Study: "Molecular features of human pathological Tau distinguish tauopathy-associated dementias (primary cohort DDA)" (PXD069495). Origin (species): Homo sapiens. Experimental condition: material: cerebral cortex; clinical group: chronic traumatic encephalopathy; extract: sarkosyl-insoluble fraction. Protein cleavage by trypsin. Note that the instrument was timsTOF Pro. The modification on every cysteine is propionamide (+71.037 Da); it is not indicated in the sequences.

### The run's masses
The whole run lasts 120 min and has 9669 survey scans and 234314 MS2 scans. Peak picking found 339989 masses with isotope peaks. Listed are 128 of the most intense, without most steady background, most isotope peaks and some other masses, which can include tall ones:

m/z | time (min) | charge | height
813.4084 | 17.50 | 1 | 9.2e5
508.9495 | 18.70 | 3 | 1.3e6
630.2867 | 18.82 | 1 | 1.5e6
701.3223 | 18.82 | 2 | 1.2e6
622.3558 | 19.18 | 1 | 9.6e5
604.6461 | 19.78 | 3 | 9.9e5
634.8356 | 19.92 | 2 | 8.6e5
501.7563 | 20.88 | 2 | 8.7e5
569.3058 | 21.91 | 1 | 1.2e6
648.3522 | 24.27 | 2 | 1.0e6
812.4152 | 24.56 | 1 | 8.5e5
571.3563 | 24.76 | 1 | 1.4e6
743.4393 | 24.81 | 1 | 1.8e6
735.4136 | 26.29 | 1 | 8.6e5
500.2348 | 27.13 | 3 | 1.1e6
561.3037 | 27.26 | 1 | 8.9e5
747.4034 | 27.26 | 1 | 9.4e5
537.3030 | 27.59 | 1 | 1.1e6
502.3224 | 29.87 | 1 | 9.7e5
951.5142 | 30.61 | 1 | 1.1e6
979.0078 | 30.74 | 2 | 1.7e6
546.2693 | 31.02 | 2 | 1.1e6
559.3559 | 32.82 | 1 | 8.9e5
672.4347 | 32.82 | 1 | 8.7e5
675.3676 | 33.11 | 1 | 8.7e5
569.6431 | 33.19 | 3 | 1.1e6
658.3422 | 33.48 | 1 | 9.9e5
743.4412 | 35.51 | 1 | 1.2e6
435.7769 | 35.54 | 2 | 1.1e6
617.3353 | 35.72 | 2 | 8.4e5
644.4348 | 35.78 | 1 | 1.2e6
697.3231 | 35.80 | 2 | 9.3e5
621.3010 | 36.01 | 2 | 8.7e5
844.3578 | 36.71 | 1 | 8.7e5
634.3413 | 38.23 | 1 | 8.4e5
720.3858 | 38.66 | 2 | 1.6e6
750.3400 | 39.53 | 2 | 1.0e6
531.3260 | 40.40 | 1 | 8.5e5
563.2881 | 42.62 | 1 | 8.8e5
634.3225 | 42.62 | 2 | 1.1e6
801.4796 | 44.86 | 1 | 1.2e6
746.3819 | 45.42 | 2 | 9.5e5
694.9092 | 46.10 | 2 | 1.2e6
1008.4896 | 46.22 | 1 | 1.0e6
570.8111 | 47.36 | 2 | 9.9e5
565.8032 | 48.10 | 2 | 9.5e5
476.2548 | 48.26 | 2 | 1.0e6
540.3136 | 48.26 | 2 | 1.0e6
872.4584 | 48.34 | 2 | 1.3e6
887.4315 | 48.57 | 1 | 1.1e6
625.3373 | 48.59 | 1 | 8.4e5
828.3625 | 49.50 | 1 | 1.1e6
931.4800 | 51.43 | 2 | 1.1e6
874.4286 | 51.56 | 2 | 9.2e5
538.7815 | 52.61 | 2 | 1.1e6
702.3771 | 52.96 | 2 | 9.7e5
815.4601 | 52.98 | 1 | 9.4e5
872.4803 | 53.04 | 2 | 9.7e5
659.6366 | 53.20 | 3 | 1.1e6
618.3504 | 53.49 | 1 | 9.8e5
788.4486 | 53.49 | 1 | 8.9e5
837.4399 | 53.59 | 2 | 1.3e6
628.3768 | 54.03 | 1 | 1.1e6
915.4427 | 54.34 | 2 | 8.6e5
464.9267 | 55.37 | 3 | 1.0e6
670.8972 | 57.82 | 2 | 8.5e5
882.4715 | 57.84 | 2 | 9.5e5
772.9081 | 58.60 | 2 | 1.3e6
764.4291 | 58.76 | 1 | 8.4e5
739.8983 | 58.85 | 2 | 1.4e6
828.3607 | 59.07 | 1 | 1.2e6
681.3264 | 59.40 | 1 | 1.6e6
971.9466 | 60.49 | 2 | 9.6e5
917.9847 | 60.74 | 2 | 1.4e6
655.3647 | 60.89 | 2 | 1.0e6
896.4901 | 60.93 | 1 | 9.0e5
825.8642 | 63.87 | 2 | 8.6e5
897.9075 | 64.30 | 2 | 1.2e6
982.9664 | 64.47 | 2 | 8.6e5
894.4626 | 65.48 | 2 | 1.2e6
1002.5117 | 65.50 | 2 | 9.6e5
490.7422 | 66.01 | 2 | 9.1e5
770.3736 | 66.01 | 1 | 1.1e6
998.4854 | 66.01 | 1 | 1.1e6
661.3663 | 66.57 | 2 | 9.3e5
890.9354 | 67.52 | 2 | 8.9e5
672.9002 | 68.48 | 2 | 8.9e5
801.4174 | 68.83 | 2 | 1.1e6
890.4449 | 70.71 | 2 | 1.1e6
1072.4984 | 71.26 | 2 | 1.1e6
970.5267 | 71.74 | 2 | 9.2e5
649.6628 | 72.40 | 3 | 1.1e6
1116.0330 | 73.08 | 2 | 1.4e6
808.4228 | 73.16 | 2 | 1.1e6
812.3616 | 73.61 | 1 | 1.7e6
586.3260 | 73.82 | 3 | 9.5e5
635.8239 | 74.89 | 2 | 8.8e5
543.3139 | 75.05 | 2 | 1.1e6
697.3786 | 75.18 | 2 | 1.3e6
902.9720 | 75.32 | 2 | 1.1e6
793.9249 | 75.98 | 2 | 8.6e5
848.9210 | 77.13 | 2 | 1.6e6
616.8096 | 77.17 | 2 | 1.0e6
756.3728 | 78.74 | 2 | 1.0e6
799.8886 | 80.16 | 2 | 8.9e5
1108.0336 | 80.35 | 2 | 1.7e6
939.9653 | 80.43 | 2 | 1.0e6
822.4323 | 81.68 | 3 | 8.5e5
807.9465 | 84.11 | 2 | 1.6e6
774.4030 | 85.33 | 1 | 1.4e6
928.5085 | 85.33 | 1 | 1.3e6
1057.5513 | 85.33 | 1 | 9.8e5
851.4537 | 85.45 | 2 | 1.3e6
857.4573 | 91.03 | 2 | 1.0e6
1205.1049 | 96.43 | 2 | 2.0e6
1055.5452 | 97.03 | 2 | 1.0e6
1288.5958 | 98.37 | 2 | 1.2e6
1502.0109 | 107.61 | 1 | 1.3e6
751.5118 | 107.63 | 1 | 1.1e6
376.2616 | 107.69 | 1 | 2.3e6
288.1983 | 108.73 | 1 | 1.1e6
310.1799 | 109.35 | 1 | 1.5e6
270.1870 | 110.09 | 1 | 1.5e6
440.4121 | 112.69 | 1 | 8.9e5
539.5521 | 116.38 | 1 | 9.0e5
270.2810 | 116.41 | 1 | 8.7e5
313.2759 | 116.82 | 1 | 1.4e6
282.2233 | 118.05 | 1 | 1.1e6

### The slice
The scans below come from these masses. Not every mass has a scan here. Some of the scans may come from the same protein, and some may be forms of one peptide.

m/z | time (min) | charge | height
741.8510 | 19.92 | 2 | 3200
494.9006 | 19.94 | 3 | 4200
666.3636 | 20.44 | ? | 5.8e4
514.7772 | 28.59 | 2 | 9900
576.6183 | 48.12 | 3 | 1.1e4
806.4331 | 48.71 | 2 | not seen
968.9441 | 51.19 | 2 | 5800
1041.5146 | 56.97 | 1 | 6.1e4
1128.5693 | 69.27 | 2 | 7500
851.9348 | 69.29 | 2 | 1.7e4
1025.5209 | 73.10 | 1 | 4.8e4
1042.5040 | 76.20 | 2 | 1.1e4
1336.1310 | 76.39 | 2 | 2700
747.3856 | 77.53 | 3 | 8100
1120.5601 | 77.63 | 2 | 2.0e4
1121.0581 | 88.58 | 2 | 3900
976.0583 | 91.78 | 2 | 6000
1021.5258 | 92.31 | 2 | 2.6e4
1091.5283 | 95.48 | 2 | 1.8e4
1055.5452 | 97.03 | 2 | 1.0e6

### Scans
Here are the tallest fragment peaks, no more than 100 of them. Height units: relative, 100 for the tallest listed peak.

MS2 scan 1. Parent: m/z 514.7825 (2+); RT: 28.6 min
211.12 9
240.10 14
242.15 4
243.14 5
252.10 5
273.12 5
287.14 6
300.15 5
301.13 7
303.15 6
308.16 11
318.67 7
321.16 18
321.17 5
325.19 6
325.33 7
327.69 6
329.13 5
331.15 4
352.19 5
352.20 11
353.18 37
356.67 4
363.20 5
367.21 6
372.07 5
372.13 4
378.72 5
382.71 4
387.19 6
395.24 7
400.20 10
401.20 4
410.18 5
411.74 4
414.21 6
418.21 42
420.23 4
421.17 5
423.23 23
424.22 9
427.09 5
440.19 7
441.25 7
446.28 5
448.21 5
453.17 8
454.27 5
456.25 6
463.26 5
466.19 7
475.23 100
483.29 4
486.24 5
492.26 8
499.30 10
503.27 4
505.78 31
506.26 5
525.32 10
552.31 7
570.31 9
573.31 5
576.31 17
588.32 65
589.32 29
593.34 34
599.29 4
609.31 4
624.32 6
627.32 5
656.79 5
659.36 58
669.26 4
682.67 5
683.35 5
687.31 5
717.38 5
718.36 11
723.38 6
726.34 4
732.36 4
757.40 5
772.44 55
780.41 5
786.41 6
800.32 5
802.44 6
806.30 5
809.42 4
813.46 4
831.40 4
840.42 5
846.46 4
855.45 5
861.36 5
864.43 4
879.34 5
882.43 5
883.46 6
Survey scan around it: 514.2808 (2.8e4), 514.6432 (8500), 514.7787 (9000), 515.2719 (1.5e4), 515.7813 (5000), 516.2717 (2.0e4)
Assignments:
mz,ion
321.16,y2
418.21,y3
475.23,y4
588.32,y5
659.36,y6
772.44,y7
441.25,b4
882.43,b8
400.20,y3-18
883.46,y8-17
240.10,b2-17
352.20,b3-18
353.18,b3-17
423.23,b4-18
424.22,b4-17
593.34,b6-18
864.43,b8-18
505.78,p-18(2+)
506.26,p-17(2+)
242.15,int. QL
329.13,int. GPC
Putative peptide: QQLAIGPCK, 99%
From: Arf-GAP with GTPase, ANK repeat and PH domain-containing protein 3 (AGAP3, Q96P47)

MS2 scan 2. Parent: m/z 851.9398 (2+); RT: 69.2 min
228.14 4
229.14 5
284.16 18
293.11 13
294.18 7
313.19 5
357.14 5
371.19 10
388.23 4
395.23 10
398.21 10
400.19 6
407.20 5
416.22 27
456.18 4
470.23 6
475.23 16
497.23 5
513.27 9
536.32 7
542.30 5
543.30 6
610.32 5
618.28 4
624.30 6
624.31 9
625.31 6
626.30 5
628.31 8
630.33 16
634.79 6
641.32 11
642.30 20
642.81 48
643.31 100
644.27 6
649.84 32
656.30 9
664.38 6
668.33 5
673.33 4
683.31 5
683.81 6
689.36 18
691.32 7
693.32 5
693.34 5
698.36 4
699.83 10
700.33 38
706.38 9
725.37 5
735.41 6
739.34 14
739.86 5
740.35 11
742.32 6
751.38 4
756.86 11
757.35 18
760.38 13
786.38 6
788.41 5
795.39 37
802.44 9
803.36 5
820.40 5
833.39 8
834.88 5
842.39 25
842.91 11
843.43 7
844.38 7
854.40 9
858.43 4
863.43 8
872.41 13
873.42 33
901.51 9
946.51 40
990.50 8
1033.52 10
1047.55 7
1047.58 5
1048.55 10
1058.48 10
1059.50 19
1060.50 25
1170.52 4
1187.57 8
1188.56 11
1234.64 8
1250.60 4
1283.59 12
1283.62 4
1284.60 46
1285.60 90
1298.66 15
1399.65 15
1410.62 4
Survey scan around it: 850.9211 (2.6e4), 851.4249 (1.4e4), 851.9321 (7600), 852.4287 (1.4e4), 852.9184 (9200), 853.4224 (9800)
Assignments:
mz,ion
536.32,y4
664.38,y5
735.41,y6
946.51,y8
1047.55,y9
795.39,y14(2+)
470.23,b5
656.30,b6
757.35,b7
854.40,b8
786.38,y14-18(2+)
739.34,b7-18
628.31,a6
842.91,p-18(2+)
843.43,p-17(2+)
Putative peptide: LPGSDWTPNAQFITR, 85%
From: Methionine--tRNA ligase, cytoplasmic (MARS1, P56192)

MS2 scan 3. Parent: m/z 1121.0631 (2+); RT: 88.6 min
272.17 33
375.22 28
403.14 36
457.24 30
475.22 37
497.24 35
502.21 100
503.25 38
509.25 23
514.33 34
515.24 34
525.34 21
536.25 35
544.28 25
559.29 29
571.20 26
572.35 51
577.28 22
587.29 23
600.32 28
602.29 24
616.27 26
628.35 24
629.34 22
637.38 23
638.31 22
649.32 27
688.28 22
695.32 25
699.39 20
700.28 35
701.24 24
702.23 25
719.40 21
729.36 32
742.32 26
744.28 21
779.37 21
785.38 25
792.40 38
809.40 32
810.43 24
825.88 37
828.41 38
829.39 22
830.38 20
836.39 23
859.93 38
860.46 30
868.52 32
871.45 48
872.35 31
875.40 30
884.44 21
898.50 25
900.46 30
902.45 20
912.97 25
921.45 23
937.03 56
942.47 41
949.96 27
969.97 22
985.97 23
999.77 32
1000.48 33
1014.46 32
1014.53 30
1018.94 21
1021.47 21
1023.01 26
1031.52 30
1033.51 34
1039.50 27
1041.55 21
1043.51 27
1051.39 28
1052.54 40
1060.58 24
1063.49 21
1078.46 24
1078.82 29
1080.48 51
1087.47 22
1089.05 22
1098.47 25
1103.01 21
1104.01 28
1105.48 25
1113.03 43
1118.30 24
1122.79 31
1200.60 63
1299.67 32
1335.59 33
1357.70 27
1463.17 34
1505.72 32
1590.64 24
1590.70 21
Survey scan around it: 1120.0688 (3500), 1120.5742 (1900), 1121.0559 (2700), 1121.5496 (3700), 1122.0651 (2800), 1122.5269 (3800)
Assignments:
mz,ion
272.17,y2
457.24,y4
1200.60,y12
1299.67,y13
403.14,b4
502.21,b5
829.39,b8
942.47,b9
1041.55,b10
Putative peptide: N[+0.9840]ASEVPMVLVGTQDAISAANPR, 25%
From: Arf-GAP with GTPase, ANK repeat and PH domain-containing protein 3 (AGAP3, Q96P47), if the peptide is right

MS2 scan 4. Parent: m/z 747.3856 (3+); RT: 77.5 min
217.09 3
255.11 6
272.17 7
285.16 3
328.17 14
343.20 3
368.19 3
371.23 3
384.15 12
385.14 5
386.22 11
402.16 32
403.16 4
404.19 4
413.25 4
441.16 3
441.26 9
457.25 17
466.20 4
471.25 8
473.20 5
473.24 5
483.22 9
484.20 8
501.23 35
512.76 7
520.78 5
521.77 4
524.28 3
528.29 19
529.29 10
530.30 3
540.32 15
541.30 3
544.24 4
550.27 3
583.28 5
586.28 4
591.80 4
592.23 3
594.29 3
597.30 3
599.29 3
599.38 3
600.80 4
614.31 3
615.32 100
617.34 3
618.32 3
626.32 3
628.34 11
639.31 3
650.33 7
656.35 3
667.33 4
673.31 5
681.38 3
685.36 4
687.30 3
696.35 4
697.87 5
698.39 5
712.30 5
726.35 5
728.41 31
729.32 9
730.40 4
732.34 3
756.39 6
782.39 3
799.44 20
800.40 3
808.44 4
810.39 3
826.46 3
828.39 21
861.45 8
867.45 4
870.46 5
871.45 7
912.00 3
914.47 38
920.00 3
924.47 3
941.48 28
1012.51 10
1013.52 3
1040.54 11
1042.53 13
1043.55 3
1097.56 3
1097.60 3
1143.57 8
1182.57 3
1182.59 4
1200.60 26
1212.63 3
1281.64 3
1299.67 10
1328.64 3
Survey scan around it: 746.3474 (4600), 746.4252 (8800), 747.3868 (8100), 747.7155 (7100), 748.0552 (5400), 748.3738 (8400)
Assignments:
mz,ion
272.17,y2
386.22,y3
457.25,y4
528.29,y5
615.32,y6
728.41,y7
799.44,y8
914.47,y9
1042.53,y10
521.77,y10(2+)
1143.57,y11
1200.60,y12
600.80,y12(2+)
1299.67,y13
650.33,y13(2+)
870.46,y17(2+)
920.00,y18(2+)
402.16,b4
501.23,b5
729.32,b7
828.39,b8
941.48,b9
1040.54,b10
1097.56,b11
597.30,y6-18
512.76,y10-18(2+)
1182.59,y12-18
591.80,y12-18(2+)
1281.64,y13-18
697.87,y14-18(2+)
861.45,y17-18(2+)
255.11,b3-18
384.15,b4-18
385.14,b4-17
483.22,b5-18
484.20,b5-17
712.30,b7-17
810.39,b8-18
473.24,a5
800.40,a8
328.17,int. VPM
371.23,int. LVGT
441.26,int. PMVL
540.32,int. PMVLV
Putative peptide: NASEVPMVLVGTQDAISAANPR, 99%
From: Arf-GAP with GTPase, ANK repeat and PH domain-containing protein 3 (AGAP3, Q96P47)

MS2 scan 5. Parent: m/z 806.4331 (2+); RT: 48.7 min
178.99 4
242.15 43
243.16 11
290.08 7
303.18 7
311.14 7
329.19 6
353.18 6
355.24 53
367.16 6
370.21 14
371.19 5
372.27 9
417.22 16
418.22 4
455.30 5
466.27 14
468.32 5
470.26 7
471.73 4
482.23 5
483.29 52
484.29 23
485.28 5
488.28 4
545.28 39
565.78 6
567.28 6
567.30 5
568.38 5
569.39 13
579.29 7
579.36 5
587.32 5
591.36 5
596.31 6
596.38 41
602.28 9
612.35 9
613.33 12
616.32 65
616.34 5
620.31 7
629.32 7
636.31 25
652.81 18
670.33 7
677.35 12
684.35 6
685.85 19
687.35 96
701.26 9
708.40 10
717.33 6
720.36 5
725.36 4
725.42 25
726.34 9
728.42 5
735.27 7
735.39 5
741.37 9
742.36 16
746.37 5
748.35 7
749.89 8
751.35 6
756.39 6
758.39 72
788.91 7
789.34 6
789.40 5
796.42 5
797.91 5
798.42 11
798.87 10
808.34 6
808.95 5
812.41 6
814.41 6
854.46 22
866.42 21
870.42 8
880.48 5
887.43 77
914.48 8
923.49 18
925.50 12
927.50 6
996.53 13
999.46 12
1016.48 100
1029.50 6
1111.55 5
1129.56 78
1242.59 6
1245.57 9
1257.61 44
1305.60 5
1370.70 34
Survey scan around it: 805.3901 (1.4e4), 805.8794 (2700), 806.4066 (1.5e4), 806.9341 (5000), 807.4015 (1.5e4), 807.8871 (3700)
Assignments:
mz,ion
303.18,y2
417.22,y3
545.28,y4
616.32,y5
687.35,y6
758.39,y7
887.43,y8
1016.48,y9
1129.56,y10
1257.61,y11
629.32,y11(2+)
1370.70,y12
685.85,y12(2+)
749.89,y13(2+)
242.15,b2
355.24,b3
483.29,b4
596.38,b5
725.42,b6
854.46,b7
925.50,b8
996.53,b9
670.33,y6-17
741.37,y7-17
371.19,y7-17(2+)
999.46,y9-17
1111.55,y10-18
620.31,y11-18(2+)
677.35,y12-17(2+)
466.27,b4-17
455.30,a4
568.38,a5
797.91,p-17(2+)
370.21,int. QLQ
Putative peptide: LQLQLEEAAAQNQR, 99%
From: RUN domain-containing protein 3A (RUNDC3A, Q59EK9)

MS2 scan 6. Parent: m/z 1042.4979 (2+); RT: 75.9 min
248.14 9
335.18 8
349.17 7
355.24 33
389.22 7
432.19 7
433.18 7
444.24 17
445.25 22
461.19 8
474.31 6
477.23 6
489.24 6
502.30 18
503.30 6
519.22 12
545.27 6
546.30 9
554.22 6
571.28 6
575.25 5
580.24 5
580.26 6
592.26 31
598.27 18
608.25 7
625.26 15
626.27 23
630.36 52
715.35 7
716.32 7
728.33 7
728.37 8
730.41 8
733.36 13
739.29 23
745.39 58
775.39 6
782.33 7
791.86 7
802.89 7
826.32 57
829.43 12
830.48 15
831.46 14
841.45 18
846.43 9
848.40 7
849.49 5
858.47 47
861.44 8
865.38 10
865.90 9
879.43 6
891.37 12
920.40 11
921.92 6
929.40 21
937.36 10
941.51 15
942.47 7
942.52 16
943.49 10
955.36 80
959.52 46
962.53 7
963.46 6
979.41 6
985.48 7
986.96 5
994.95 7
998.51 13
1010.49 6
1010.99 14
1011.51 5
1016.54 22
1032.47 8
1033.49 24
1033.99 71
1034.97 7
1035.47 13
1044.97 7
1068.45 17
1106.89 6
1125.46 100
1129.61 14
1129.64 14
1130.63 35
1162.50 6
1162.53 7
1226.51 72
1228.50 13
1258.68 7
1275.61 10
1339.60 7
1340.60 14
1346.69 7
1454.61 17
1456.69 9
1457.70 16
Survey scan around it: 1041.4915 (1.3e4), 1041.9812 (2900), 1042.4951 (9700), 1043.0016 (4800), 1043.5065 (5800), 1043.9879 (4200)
Assignments:
mz,ion
349.17,y2
477.23,y3
592.26,y4
739.29,y5
826.32,y6
955.36,y7
1068.45,y8
1125.46,y9
1226.51,y10
1339.60,y11
1454.61,y12
865.38,y14(2+)
929.40,y15(2+)
355.24,b3
502.30,b4
630.36,b5
745.39,b6
858.47,b7
959.52,b8
1016.54,b9
1129.64,b10
1258.68,b11
891.37,y7-64
937.36,y7-18
554.22,y9-18(2+)
1275.61,y11-64
920.40,y15-18(2+)
728.37,b6-17
841.45,b7-17
941.51,b8-18
830.48,a7
1010.49,p-64(2+)
1033.49,p-18(2+)
1033.99,p-17(2+)
389.22,int. LQF
519.22,int. QFQD
942.52,b8-18 M+1
1010.99,p-64(2+) M+1
Putative peptide: LLQFQDLTGIESM[+15.9949]DQCR, 99%
From: FAS-associated factor 2 (FAF2, Q96CS3)

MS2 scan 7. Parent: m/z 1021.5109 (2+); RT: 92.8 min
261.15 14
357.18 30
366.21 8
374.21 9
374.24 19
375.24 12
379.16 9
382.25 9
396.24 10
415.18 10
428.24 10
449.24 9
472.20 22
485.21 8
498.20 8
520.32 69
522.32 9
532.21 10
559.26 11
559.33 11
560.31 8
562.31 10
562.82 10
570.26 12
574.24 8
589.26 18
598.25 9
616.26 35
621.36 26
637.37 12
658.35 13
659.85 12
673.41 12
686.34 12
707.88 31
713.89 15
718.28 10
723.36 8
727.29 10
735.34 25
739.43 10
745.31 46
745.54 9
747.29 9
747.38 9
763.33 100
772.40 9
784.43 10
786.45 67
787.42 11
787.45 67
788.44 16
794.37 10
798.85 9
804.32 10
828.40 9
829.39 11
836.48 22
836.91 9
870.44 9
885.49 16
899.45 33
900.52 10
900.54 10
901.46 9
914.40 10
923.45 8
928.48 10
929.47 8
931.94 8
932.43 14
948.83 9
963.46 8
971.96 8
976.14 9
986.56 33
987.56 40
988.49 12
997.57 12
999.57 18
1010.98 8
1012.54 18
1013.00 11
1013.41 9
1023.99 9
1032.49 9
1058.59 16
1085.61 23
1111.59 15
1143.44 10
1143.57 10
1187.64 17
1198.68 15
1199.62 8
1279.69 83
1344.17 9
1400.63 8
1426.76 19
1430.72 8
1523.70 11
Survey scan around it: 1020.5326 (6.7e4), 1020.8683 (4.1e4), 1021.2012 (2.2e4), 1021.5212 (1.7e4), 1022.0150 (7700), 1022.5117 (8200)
Assignments:
mz,ion
520.32,y4
621.36,y5
784.43,y6
899.45,y7
1012.54,y8
1111.59,y9
1279.69,y11
1426.76,y12
713.89,y12(2+)
928.48,y17(2+)
357.18,b4
472.20,b5
616.26,b7
763.33,b8
1143.57,b12
598.25,b7-18
745.31,b8-18
1013.00,p-17(2+)
374.21,int. PYL
415.18,int. EGLD
Putative peptide: GEGLDGSFPAVIDYTPYLK, 99%
From: RUN domain-containing protein 3B (RUNDC3B, Q96NL0)

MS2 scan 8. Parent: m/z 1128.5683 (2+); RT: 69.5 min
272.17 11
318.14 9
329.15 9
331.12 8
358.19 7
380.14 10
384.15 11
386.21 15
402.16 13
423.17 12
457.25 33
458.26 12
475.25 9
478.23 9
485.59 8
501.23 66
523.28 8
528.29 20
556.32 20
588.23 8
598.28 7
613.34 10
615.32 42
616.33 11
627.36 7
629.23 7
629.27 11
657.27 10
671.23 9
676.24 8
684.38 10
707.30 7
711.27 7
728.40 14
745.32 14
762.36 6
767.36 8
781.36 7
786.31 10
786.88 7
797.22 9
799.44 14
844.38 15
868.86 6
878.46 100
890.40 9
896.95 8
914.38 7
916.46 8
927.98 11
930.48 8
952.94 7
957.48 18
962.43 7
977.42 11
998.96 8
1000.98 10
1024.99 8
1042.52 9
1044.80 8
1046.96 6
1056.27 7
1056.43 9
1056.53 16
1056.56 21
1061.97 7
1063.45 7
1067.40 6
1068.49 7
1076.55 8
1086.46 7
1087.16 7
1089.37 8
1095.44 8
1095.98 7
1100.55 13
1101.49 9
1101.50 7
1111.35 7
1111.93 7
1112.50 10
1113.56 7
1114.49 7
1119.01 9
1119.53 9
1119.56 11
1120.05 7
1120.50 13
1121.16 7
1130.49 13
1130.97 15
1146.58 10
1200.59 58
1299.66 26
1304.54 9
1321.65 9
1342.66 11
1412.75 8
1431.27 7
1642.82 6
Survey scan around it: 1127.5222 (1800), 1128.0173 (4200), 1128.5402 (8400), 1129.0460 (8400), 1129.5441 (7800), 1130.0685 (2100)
Compared with scan 4, the neutral mass is about 15.99 Da heavier. Shared peaks include that scan's y4, y5, y6, y7, y8, y10, y12 and y13. Shifted by that mass: that scan's b7 to 745.32, b8 to 844.38, b9 to 957.48, b10 to 1056.53, b11 to 1113.56.
Assignments:
mz,ion
272.17,y2
386.21,y3
457.25,y4
528.29,y5
615.32,y6
728.40,y7
799.44,y8
1042.52,y10
1200.59,y12
1299.66,y13
1412.75,y14
878.46,y17(2+)
927.98,y18(2+)
402.16,b4
501.23,b5
598.28,b6
745.32,b7
844.38,b8
957.48,b9
1056.53,b10
1113.56,b11
1342.66,b13
384.15,b4-18
1119.56,p-18(2+)
1120.05,p-17(2+)
556.32,int. PM[+15.9949]VLV
613.34,int. PM[+15.9949]VLVG
Putative peptide: NASEVPM[+15.9949]VLVGTQDAISAANPR, 99%
From: Arf-GAP with GTPase, ANK repeat and PH domain-containing protein 3 (AGAP3, Q96P47)

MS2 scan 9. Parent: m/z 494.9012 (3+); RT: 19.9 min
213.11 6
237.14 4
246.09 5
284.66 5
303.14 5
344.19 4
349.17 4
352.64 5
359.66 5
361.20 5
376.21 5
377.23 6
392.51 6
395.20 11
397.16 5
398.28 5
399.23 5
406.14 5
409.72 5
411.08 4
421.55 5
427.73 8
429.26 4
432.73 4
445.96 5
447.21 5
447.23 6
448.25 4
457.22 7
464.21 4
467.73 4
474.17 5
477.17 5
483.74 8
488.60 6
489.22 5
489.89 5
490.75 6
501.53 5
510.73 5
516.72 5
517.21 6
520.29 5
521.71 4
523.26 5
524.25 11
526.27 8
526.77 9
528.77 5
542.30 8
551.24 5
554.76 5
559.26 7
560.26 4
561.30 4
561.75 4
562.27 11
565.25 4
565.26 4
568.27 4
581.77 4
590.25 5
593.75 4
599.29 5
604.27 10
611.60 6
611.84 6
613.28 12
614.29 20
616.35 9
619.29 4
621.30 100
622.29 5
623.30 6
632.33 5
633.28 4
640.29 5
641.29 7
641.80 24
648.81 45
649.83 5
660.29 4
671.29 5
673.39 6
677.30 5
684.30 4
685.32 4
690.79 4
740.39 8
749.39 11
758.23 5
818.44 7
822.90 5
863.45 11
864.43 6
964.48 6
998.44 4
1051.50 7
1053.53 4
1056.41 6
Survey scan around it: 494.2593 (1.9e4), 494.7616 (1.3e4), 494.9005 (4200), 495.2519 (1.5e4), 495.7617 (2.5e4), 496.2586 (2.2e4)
Assignments:
mz,ion
395.20,y3
524.25,y4
621.30,y5
749.39,y6
863.45,y7
964.48,y8
1051.50,y9
526.27,y9(2+)
613.28,y10(2+)
648.81,y11(2+)
604.27,y5-17
640.29,y11-17(2+)
489.22,p-17(3+)
344.19,int. TNK
477.17,int. CSTN
526.77,y9(2+) M+1
Putative peptide: WACSTNKPEGYR, 99%
From: FAS-associated factor 2 (FAF2, Q96CS3)

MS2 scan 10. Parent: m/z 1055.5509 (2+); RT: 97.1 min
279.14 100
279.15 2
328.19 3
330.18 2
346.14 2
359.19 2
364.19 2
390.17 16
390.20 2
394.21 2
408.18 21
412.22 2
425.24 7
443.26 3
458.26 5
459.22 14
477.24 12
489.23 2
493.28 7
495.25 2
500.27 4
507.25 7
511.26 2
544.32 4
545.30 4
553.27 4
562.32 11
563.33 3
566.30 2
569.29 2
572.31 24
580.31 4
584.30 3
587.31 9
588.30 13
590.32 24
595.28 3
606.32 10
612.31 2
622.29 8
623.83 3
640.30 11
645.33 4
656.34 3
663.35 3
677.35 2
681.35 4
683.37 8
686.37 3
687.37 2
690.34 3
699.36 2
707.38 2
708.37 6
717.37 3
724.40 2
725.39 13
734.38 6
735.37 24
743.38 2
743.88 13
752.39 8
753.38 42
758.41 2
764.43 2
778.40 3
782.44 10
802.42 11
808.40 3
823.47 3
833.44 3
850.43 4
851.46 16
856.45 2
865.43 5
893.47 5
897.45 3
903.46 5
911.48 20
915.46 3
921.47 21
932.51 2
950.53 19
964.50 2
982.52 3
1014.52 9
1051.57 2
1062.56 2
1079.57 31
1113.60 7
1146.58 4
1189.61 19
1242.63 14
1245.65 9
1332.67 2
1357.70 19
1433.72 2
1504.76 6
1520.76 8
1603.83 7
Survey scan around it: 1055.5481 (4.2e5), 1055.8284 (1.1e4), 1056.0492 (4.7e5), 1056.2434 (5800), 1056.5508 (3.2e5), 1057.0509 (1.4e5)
Assignments:
mz,ion
590.32,y5
865.43,y8
964.50,y9
802.42,b7
903.46,b8
1146.58,b11
1245.65,b12
1520.76,b15
458.26,y4-17
572.31,y5-18
1189.61,y12-18
752.39,b15-17(2+)
Putative peptide: [+42.0106]-KSCAVSLTTAAVAFGDEAKK, 75% or K[+42.0106]SCAVSLTTAAVAFGDEAKK, 15%
The peaks do not settle the modification site.
From: Histone demethylase UTY (UTY, O14607)

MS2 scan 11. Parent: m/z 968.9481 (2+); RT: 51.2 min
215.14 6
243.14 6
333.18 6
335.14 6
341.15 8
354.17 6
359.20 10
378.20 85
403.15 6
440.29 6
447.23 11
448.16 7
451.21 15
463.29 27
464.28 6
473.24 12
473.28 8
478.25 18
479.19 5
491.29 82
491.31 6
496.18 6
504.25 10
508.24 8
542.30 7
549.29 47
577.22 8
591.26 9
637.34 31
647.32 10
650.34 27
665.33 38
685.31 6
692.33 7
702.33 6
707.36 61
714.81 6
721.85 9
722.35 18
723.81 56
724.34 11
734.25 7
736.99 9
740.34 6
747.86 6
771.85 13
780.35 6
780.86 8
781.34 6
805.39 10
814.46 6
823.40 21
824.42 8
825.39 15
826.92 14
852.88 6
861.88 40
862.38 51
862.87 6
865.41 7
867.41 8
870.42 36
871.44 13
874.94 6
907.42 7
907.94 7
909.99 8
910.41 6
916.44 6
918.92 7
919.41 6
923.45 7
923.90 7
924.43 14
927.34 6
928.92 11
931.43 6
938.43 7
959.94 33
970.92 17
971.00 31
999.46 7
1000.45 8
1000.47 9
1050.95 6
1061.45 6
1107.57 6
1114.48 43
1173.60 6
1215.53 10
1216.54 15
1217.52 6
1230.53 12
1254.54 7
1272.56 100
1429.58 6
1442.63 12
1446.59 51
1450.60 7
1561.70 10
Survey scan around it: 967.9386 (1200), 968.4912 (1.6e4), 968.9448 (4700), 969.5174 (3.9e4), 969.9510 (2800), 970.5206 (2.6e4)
Assignments:
mz,ion
478.25,y4
549.29,y5
650.34,y6
707.36,y7
870.42,y8
999.46,y9
1114.48,y10
1215.53,y11
1272.56,y12
1446.59,y13
723.81,y13(2+)
780.35,y14(2+)
861.88,y15(2+)
215.14,b2
378.20,b3
491.29,b4
665.33,b5
722.35,b6
823.40,b7
938.43,b8
1230.53,b10
1254.54,y12-18
1429.58,y13-17
714.81,y13-18(2+)
771.85,y14-17(2+)
852.88,y15-18(2+)
473.28,b4-18
647.32,b5-18
805.39,b7-18
463.29,a4
637.34,a5
959.94,p-18(2+)
403.15,int. GTDE
862.38,y15(2+) M+1
1216.54,y11 M+1
Putative peptide: TLYLCGTDEYGTATETK, 99%
From: Methionine--tRNA ligase, cytoplasmic (MARS1, P56192)

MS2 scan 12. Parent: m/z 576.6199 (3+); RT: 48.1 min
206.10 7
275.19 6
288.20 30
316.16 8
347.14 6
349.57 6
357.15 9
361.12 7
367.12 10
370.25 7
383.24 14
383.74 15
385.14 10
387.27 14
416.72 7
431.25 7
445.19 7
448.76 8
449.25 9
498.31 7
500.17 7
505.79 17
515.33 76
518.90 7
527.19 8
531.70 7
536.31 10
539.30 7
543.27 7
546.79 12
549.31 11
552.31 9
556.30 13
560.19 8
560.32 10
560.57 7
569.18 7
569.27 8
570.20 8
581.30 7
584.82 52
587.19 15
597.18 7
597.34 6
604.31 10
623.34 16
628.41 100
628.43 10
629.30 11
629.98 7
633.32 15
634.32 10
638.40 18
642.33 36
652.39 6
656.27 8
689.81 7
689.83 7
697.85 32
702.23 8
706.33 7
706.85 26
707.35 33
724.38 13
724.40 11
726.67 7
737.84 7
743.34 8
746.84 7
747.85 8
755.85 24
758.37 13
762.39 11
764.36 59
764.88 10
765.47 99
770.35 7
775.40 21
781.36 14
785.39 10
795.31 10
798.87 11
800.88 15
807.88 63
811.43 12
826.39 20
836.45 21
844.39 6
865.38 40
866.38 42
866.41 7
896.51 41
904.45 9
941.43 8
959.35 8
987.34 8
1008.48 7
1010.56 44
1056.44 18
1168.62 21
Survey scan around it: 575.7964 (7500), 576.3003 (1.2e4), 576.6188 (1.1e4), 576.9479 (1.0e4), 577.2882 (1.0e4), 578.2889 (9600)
Assignments:
mz,ion
387.27,y3
515.33,y4
628.41,y5
765.47,y6
383.24,y6(2+)
896.51,y7
448.76,y7(2+)
1010.56,y8
505.79,y8(2+)
556.30,y9(2+)
1168.62,y10
584.82,y10(2+)
642.33,y11(2+)
706.85,y12(2+)
764.36,y13(2+)
807.88,y14(2+)
316.16,b3
445.19,b4
370.25,y3-17
498.31,y4-17
633.32,y11-18(2+)
697.85,y12-18(2+)
755.85,y13-17(2+)
798.87,y14-18(2+)
347.14,int. TNM
707.35,y12(2+) M+1
Putative peptide: LSDEDGTNMHLQLVR, 99%
From: N-terminal EF-hand calcium-binding protein 2 (NECAB2, Q7Z6G3)

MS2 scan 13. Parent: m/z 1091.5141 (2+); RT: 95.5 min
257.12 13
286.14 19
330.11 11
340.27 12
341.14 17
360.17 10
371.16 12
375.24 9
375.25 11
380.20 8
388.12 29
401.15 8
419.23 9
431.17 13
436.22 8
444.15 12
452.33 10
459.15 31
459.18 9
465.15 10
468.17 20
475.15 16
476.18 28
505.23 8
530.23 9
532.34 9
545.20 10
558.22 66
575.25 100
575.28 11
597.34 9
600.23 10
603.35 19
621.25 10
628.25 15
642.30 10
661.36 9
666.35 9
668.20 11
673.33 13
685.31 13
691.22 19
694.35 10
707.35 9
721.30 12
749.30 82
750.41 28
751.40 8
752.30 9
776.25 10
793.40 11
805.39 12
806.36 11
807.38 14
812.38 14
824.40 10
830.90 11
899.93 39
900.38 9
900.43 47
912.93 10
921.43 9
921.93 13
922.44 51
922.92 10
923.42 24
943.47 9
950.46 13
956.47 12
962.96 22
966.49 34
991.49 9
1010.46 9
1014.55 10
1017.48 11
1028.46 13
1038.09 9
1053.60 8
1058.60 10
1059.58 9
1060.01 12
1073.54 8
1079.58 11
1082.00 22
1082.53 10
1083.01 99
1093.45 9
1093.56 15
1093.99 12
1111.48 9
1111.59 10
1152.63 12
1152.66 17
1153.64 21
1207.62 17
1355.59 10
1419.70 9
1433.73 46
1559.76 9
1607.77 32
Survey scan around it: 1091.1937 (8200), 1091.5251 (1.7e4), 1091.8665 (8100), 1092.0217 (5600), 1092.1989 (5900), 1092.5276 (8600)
Assignments:
mz,ion
375.24,y3
603.35,y5
750.41,y6
966.49,y8
1079.58,y9
1207.62,y10
1433.73,y12
1607.77,y13
962.96,y16(2+)
476.18,b4
575.25,b5
749.30,b6
388.12,b3-17
459.15,b4-17
558.22,b5-17
721.30,a6
1083.01,p-17(2+)
401.15,int. CPE
Putative peptide: QEM[+15.9949]AVCPEQLSEFLDSLR, 99%
From: N-terminal EF-hand calcium-binding protein 2 (NECAB2, Q7Z6G3)

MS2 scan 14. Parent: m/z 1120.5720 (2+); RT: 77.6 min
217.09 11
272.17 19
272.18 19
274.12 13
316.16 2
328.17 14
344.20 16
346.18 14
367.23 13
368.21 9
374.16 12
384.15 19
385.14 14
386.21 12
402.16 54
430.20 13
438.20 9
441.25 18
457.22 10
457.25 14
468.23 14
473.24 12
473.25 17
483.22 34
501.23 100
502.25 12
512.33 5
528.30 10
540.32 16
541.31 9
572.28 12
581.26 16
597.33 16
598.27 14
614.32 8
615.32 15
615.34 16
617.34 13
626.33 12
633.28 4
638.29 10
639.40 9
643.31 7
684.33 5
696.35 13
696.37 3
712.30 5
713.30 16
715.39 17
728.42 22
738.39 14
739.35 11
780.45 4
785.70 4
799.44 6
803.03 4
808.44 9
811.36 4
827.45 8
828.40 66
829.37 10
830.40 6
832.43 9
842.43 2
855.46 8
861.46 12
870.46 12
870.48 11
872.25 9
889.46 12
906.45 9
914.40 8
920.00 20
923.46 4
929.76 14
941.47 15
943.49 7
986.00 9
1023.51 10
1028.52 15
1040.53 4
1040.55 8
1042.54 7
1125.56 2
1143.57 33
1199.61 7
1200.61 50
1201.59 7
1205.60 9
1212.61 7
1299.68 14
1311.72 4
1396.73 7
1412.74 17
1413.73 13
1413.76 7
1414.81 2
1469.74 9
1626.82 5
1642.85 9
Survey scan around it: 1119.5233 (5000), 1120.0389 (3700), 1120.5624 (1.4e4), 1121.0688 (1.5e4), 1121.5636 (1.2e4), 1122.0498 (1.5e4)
The same neutral mass as scan 4, in a different charge state and at about the same time. Recurring here: scan 4's y6, y8, y10, y11, y12, y13, y17(2+) and y18(2+).
Assignments:
mz,ion
272.18,y2
457.25,y4
528.30,y5
615.32,y6
799.44,y8
1042.54,y10
1143.57,y11
1200.61,y12
1299.68,y13
1412.74,y14
1642.85,y16
870.46,y17(2+)
920.00,y18(2+)
402.16,b4
501.23,b5
598.27,b6
828.40,b8
941.47,b9
1040.53,b10
1125.56,y11-18
861.46,y17-18(2+)
384.15,b4-18
385.14,b4-17
483.22,b5-18
581.26,b6-17
712.30,b7-17
811.36,b8-17
923.46,b9-18
1023.51,b10-17
374.16,a4
473.24,a5
328.17,int. VPM
344.20,int. MVL
386.21,int. VGTQ
441.25,int. PMVL
Putative peptide: NASEVPMVLVGTQDAISAANPR, 99%
From: Arf-GAP with GTPase, ANK repeat and PH domain-containing protein 3 (AGAP3, Q96P47)

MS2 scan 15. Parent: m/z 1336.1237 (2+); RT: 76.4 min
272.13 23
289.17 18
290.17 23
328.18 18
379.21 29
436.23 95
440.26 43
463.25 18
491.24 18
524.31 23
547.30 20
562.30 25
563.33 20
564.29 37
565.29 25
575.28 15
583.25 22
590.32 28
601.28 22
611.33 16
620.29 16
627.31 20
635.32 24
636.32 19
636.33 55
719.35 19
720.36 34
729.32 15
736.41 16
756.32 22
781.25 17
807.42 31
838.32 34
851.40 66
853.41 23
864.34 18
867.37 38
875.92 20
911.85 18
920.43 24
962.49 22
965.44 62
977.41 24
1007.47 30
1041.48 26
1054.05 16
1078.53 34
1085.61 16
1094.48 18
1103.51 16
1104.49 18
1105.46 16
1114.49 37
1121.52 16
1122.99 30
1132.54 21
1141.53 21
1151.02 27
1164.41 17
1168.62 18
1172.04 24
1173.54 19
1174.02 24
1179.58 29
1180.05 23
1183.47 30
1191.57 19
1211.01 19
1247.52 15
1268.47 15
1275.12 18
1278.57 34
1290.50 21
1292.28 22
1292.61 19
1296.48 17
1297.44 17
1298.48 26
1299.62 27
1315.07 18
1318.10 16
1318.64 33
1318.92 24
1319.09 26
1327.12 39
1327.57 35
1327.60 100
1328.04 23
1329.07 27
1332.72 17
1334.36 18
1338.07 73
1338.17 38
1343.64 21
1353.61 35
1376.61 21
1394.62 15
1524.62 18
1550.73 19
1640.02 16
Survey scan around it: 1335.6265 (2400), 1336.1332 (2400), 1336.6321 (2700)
Assignments:
mz,ion
289.17,y2
436.23,y3
564.29,y4
635.32,y5
851.40,y7
965.44,y8
1078.53,y9
1179.58,y10
1353.61,y11
875.92,y15(2+)
1172.04,y20(2+)
328.18,b3
590.32,b5
719.35,b6
920.43,b8
1007.47,b9
1121.52,b10
272.13,y2-17
1103.51,b10-18
1104.49,b10-17
1299.62,b12-18
1327.12,p-17(2+)
636.33,y5 M+1
720.36,b6 M+1
Putative peptide: DLVVYENSSNPVCTLNDTAQFNR as its M+1 isotope, 45%
From: NF-kappa-B-repressing factor (NKRF, O15226), if the peptide is right

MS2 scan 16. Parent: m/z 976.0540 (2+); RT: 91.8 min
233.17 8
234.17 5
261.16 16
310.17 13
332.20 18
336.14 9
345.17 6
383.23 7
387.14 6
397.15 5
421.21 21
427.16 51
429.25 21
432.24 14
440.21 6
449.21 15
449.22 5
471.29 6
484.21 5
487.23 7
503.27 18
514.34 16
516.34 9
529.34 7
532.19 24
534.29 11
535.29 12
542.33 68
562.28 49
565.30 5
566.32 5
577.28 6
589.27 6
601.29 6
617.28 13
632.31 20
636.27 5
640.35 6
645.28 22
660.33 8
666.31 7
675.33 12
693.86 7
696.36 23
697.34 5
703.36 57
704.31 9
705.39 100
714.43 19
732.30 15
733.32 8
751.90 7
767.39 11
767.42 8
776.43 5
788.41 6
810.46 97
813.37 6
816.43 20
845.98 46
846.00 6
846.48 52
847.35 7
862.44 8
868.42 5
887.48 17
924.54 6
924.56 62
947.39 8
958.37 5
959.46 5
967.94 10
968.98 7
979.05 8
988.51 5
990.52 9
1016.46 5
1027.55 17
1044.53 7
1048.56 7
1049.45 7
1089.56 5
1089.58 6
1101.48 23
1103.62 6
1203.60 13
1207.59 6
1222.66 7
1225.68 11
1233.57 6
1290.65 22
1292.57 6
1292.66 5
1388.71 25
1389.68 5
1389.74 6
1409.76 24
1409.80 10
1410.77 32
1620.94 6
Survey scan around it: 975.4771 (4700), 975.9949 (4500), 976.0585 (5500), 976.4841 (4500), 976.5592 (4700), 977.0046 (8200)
Assignments:
mz,ion
529.34,y4
714.43,y6
924.56,y8
1225.68,y11
1409.76,y13
705.39,y13(2+)
810.46,y15(2+)
845.98,y16(2+)
261.16,b2
429.25,b4
542.33,b5
1027.55,b10
233.17,a2
514.34,a5
846.48,y16(2+) M+1
1410.77,y13 M+1
Putative peptide: FLAPLPSSDVPLGQQLLR, 85%
From: Arf-GAP with GTPase, ANK repeat and PH domain-containing protein 3 (AGAP3, Q96P47)

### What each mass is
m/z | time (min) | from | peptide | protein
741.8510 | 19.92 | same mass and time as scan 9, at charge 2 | WACSTNKPEGYR | FAF2
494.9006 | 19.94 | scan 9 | WACSTNKPEGYR | FAF2
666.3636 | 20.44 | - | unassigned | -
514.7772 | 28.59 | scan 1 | QQLAIGPCK | AGAP3
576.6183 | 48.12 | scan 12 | LSDEDGTNMHLQLVR | NECAB2
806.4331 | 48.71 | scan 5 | LQLQLEEAAAQNQR | RUNDC3A
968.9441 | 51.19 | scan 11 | TLYLCGTDEYGTATETK | MARS1
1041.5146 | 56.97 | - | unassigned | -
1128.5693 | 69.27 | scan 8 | NASEVPM[+15.9949]VLVGTQDAISAANPR | AGAP3
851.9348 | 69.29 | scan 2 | LPGSDWTPNAQFITR | MARS1
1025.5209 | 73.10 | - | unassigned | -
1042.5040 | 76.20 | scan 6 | LLQFQDLTGIESM[+15.9949]DQCR | FAF2
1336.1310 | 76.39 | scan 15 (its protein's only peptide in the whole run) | DLVVYENSSNPVCTLNDTAQFNR as its M+1 isotope (only a guess) | NKRF, if the peptide is right (rests on one peptide)
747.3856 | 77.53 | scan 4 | NASEVPMVLVGTQDAISAANPR | AGAP3
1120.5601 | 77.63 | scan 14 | NASEVPMVLVGTQDAISAANPR | AGAP3
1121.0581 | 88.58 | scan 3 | N[+0.9840]ASEVPMVLVGTQDAISAANPR (only a guess) | AGAP3, if the peptide is right
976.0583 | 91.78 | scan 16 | FLAPLPSSDVPLGQQLLR | AGAP3
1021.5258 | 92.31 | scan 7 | GEGLDGSFPAVIDYTPYLK | RUNDC3B
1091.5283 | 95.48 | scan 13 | QEM[+15.9949]AVCPEQLSEFLDSLR | NECAB2
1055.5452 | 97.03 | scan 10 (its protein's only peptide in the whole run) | [+42.0106]-KSCAVSLTTAAVAFGDEAKK (site uncertain) | UTY (rests on one peptide)

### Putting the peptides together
- Scans 1, 4, 8, 14 and 16: 3 peptides of Arf-GAP with GTPase, ANK repeat and PH domain-containing protein 3 (AGAP3, Q96P47). These scans cover residues 187-208, 256-264 and 738-755 of its 875 residues. Scan 3 may belong here too.
- Scans 2 and 11: 2 peptides of Methionine--tRNA ligase, cytoplasmic (MARS1, P56192). These scans cover residues 305-321 and 469-483 of its 900 residues.
- Scans 6 and 9: 2 peptides of FAS-associated factor 2 (FAF2, Q96CS3). These scans cover residues 17-33 and 209-220 of its 445 residues.
- Scans 12 and 13: 2 peptides of N-terminal EF-hand calcium-binding protein 2 (NECAB2, Q7Z6G3). These scans cover residues 275-307 of its 386 residues.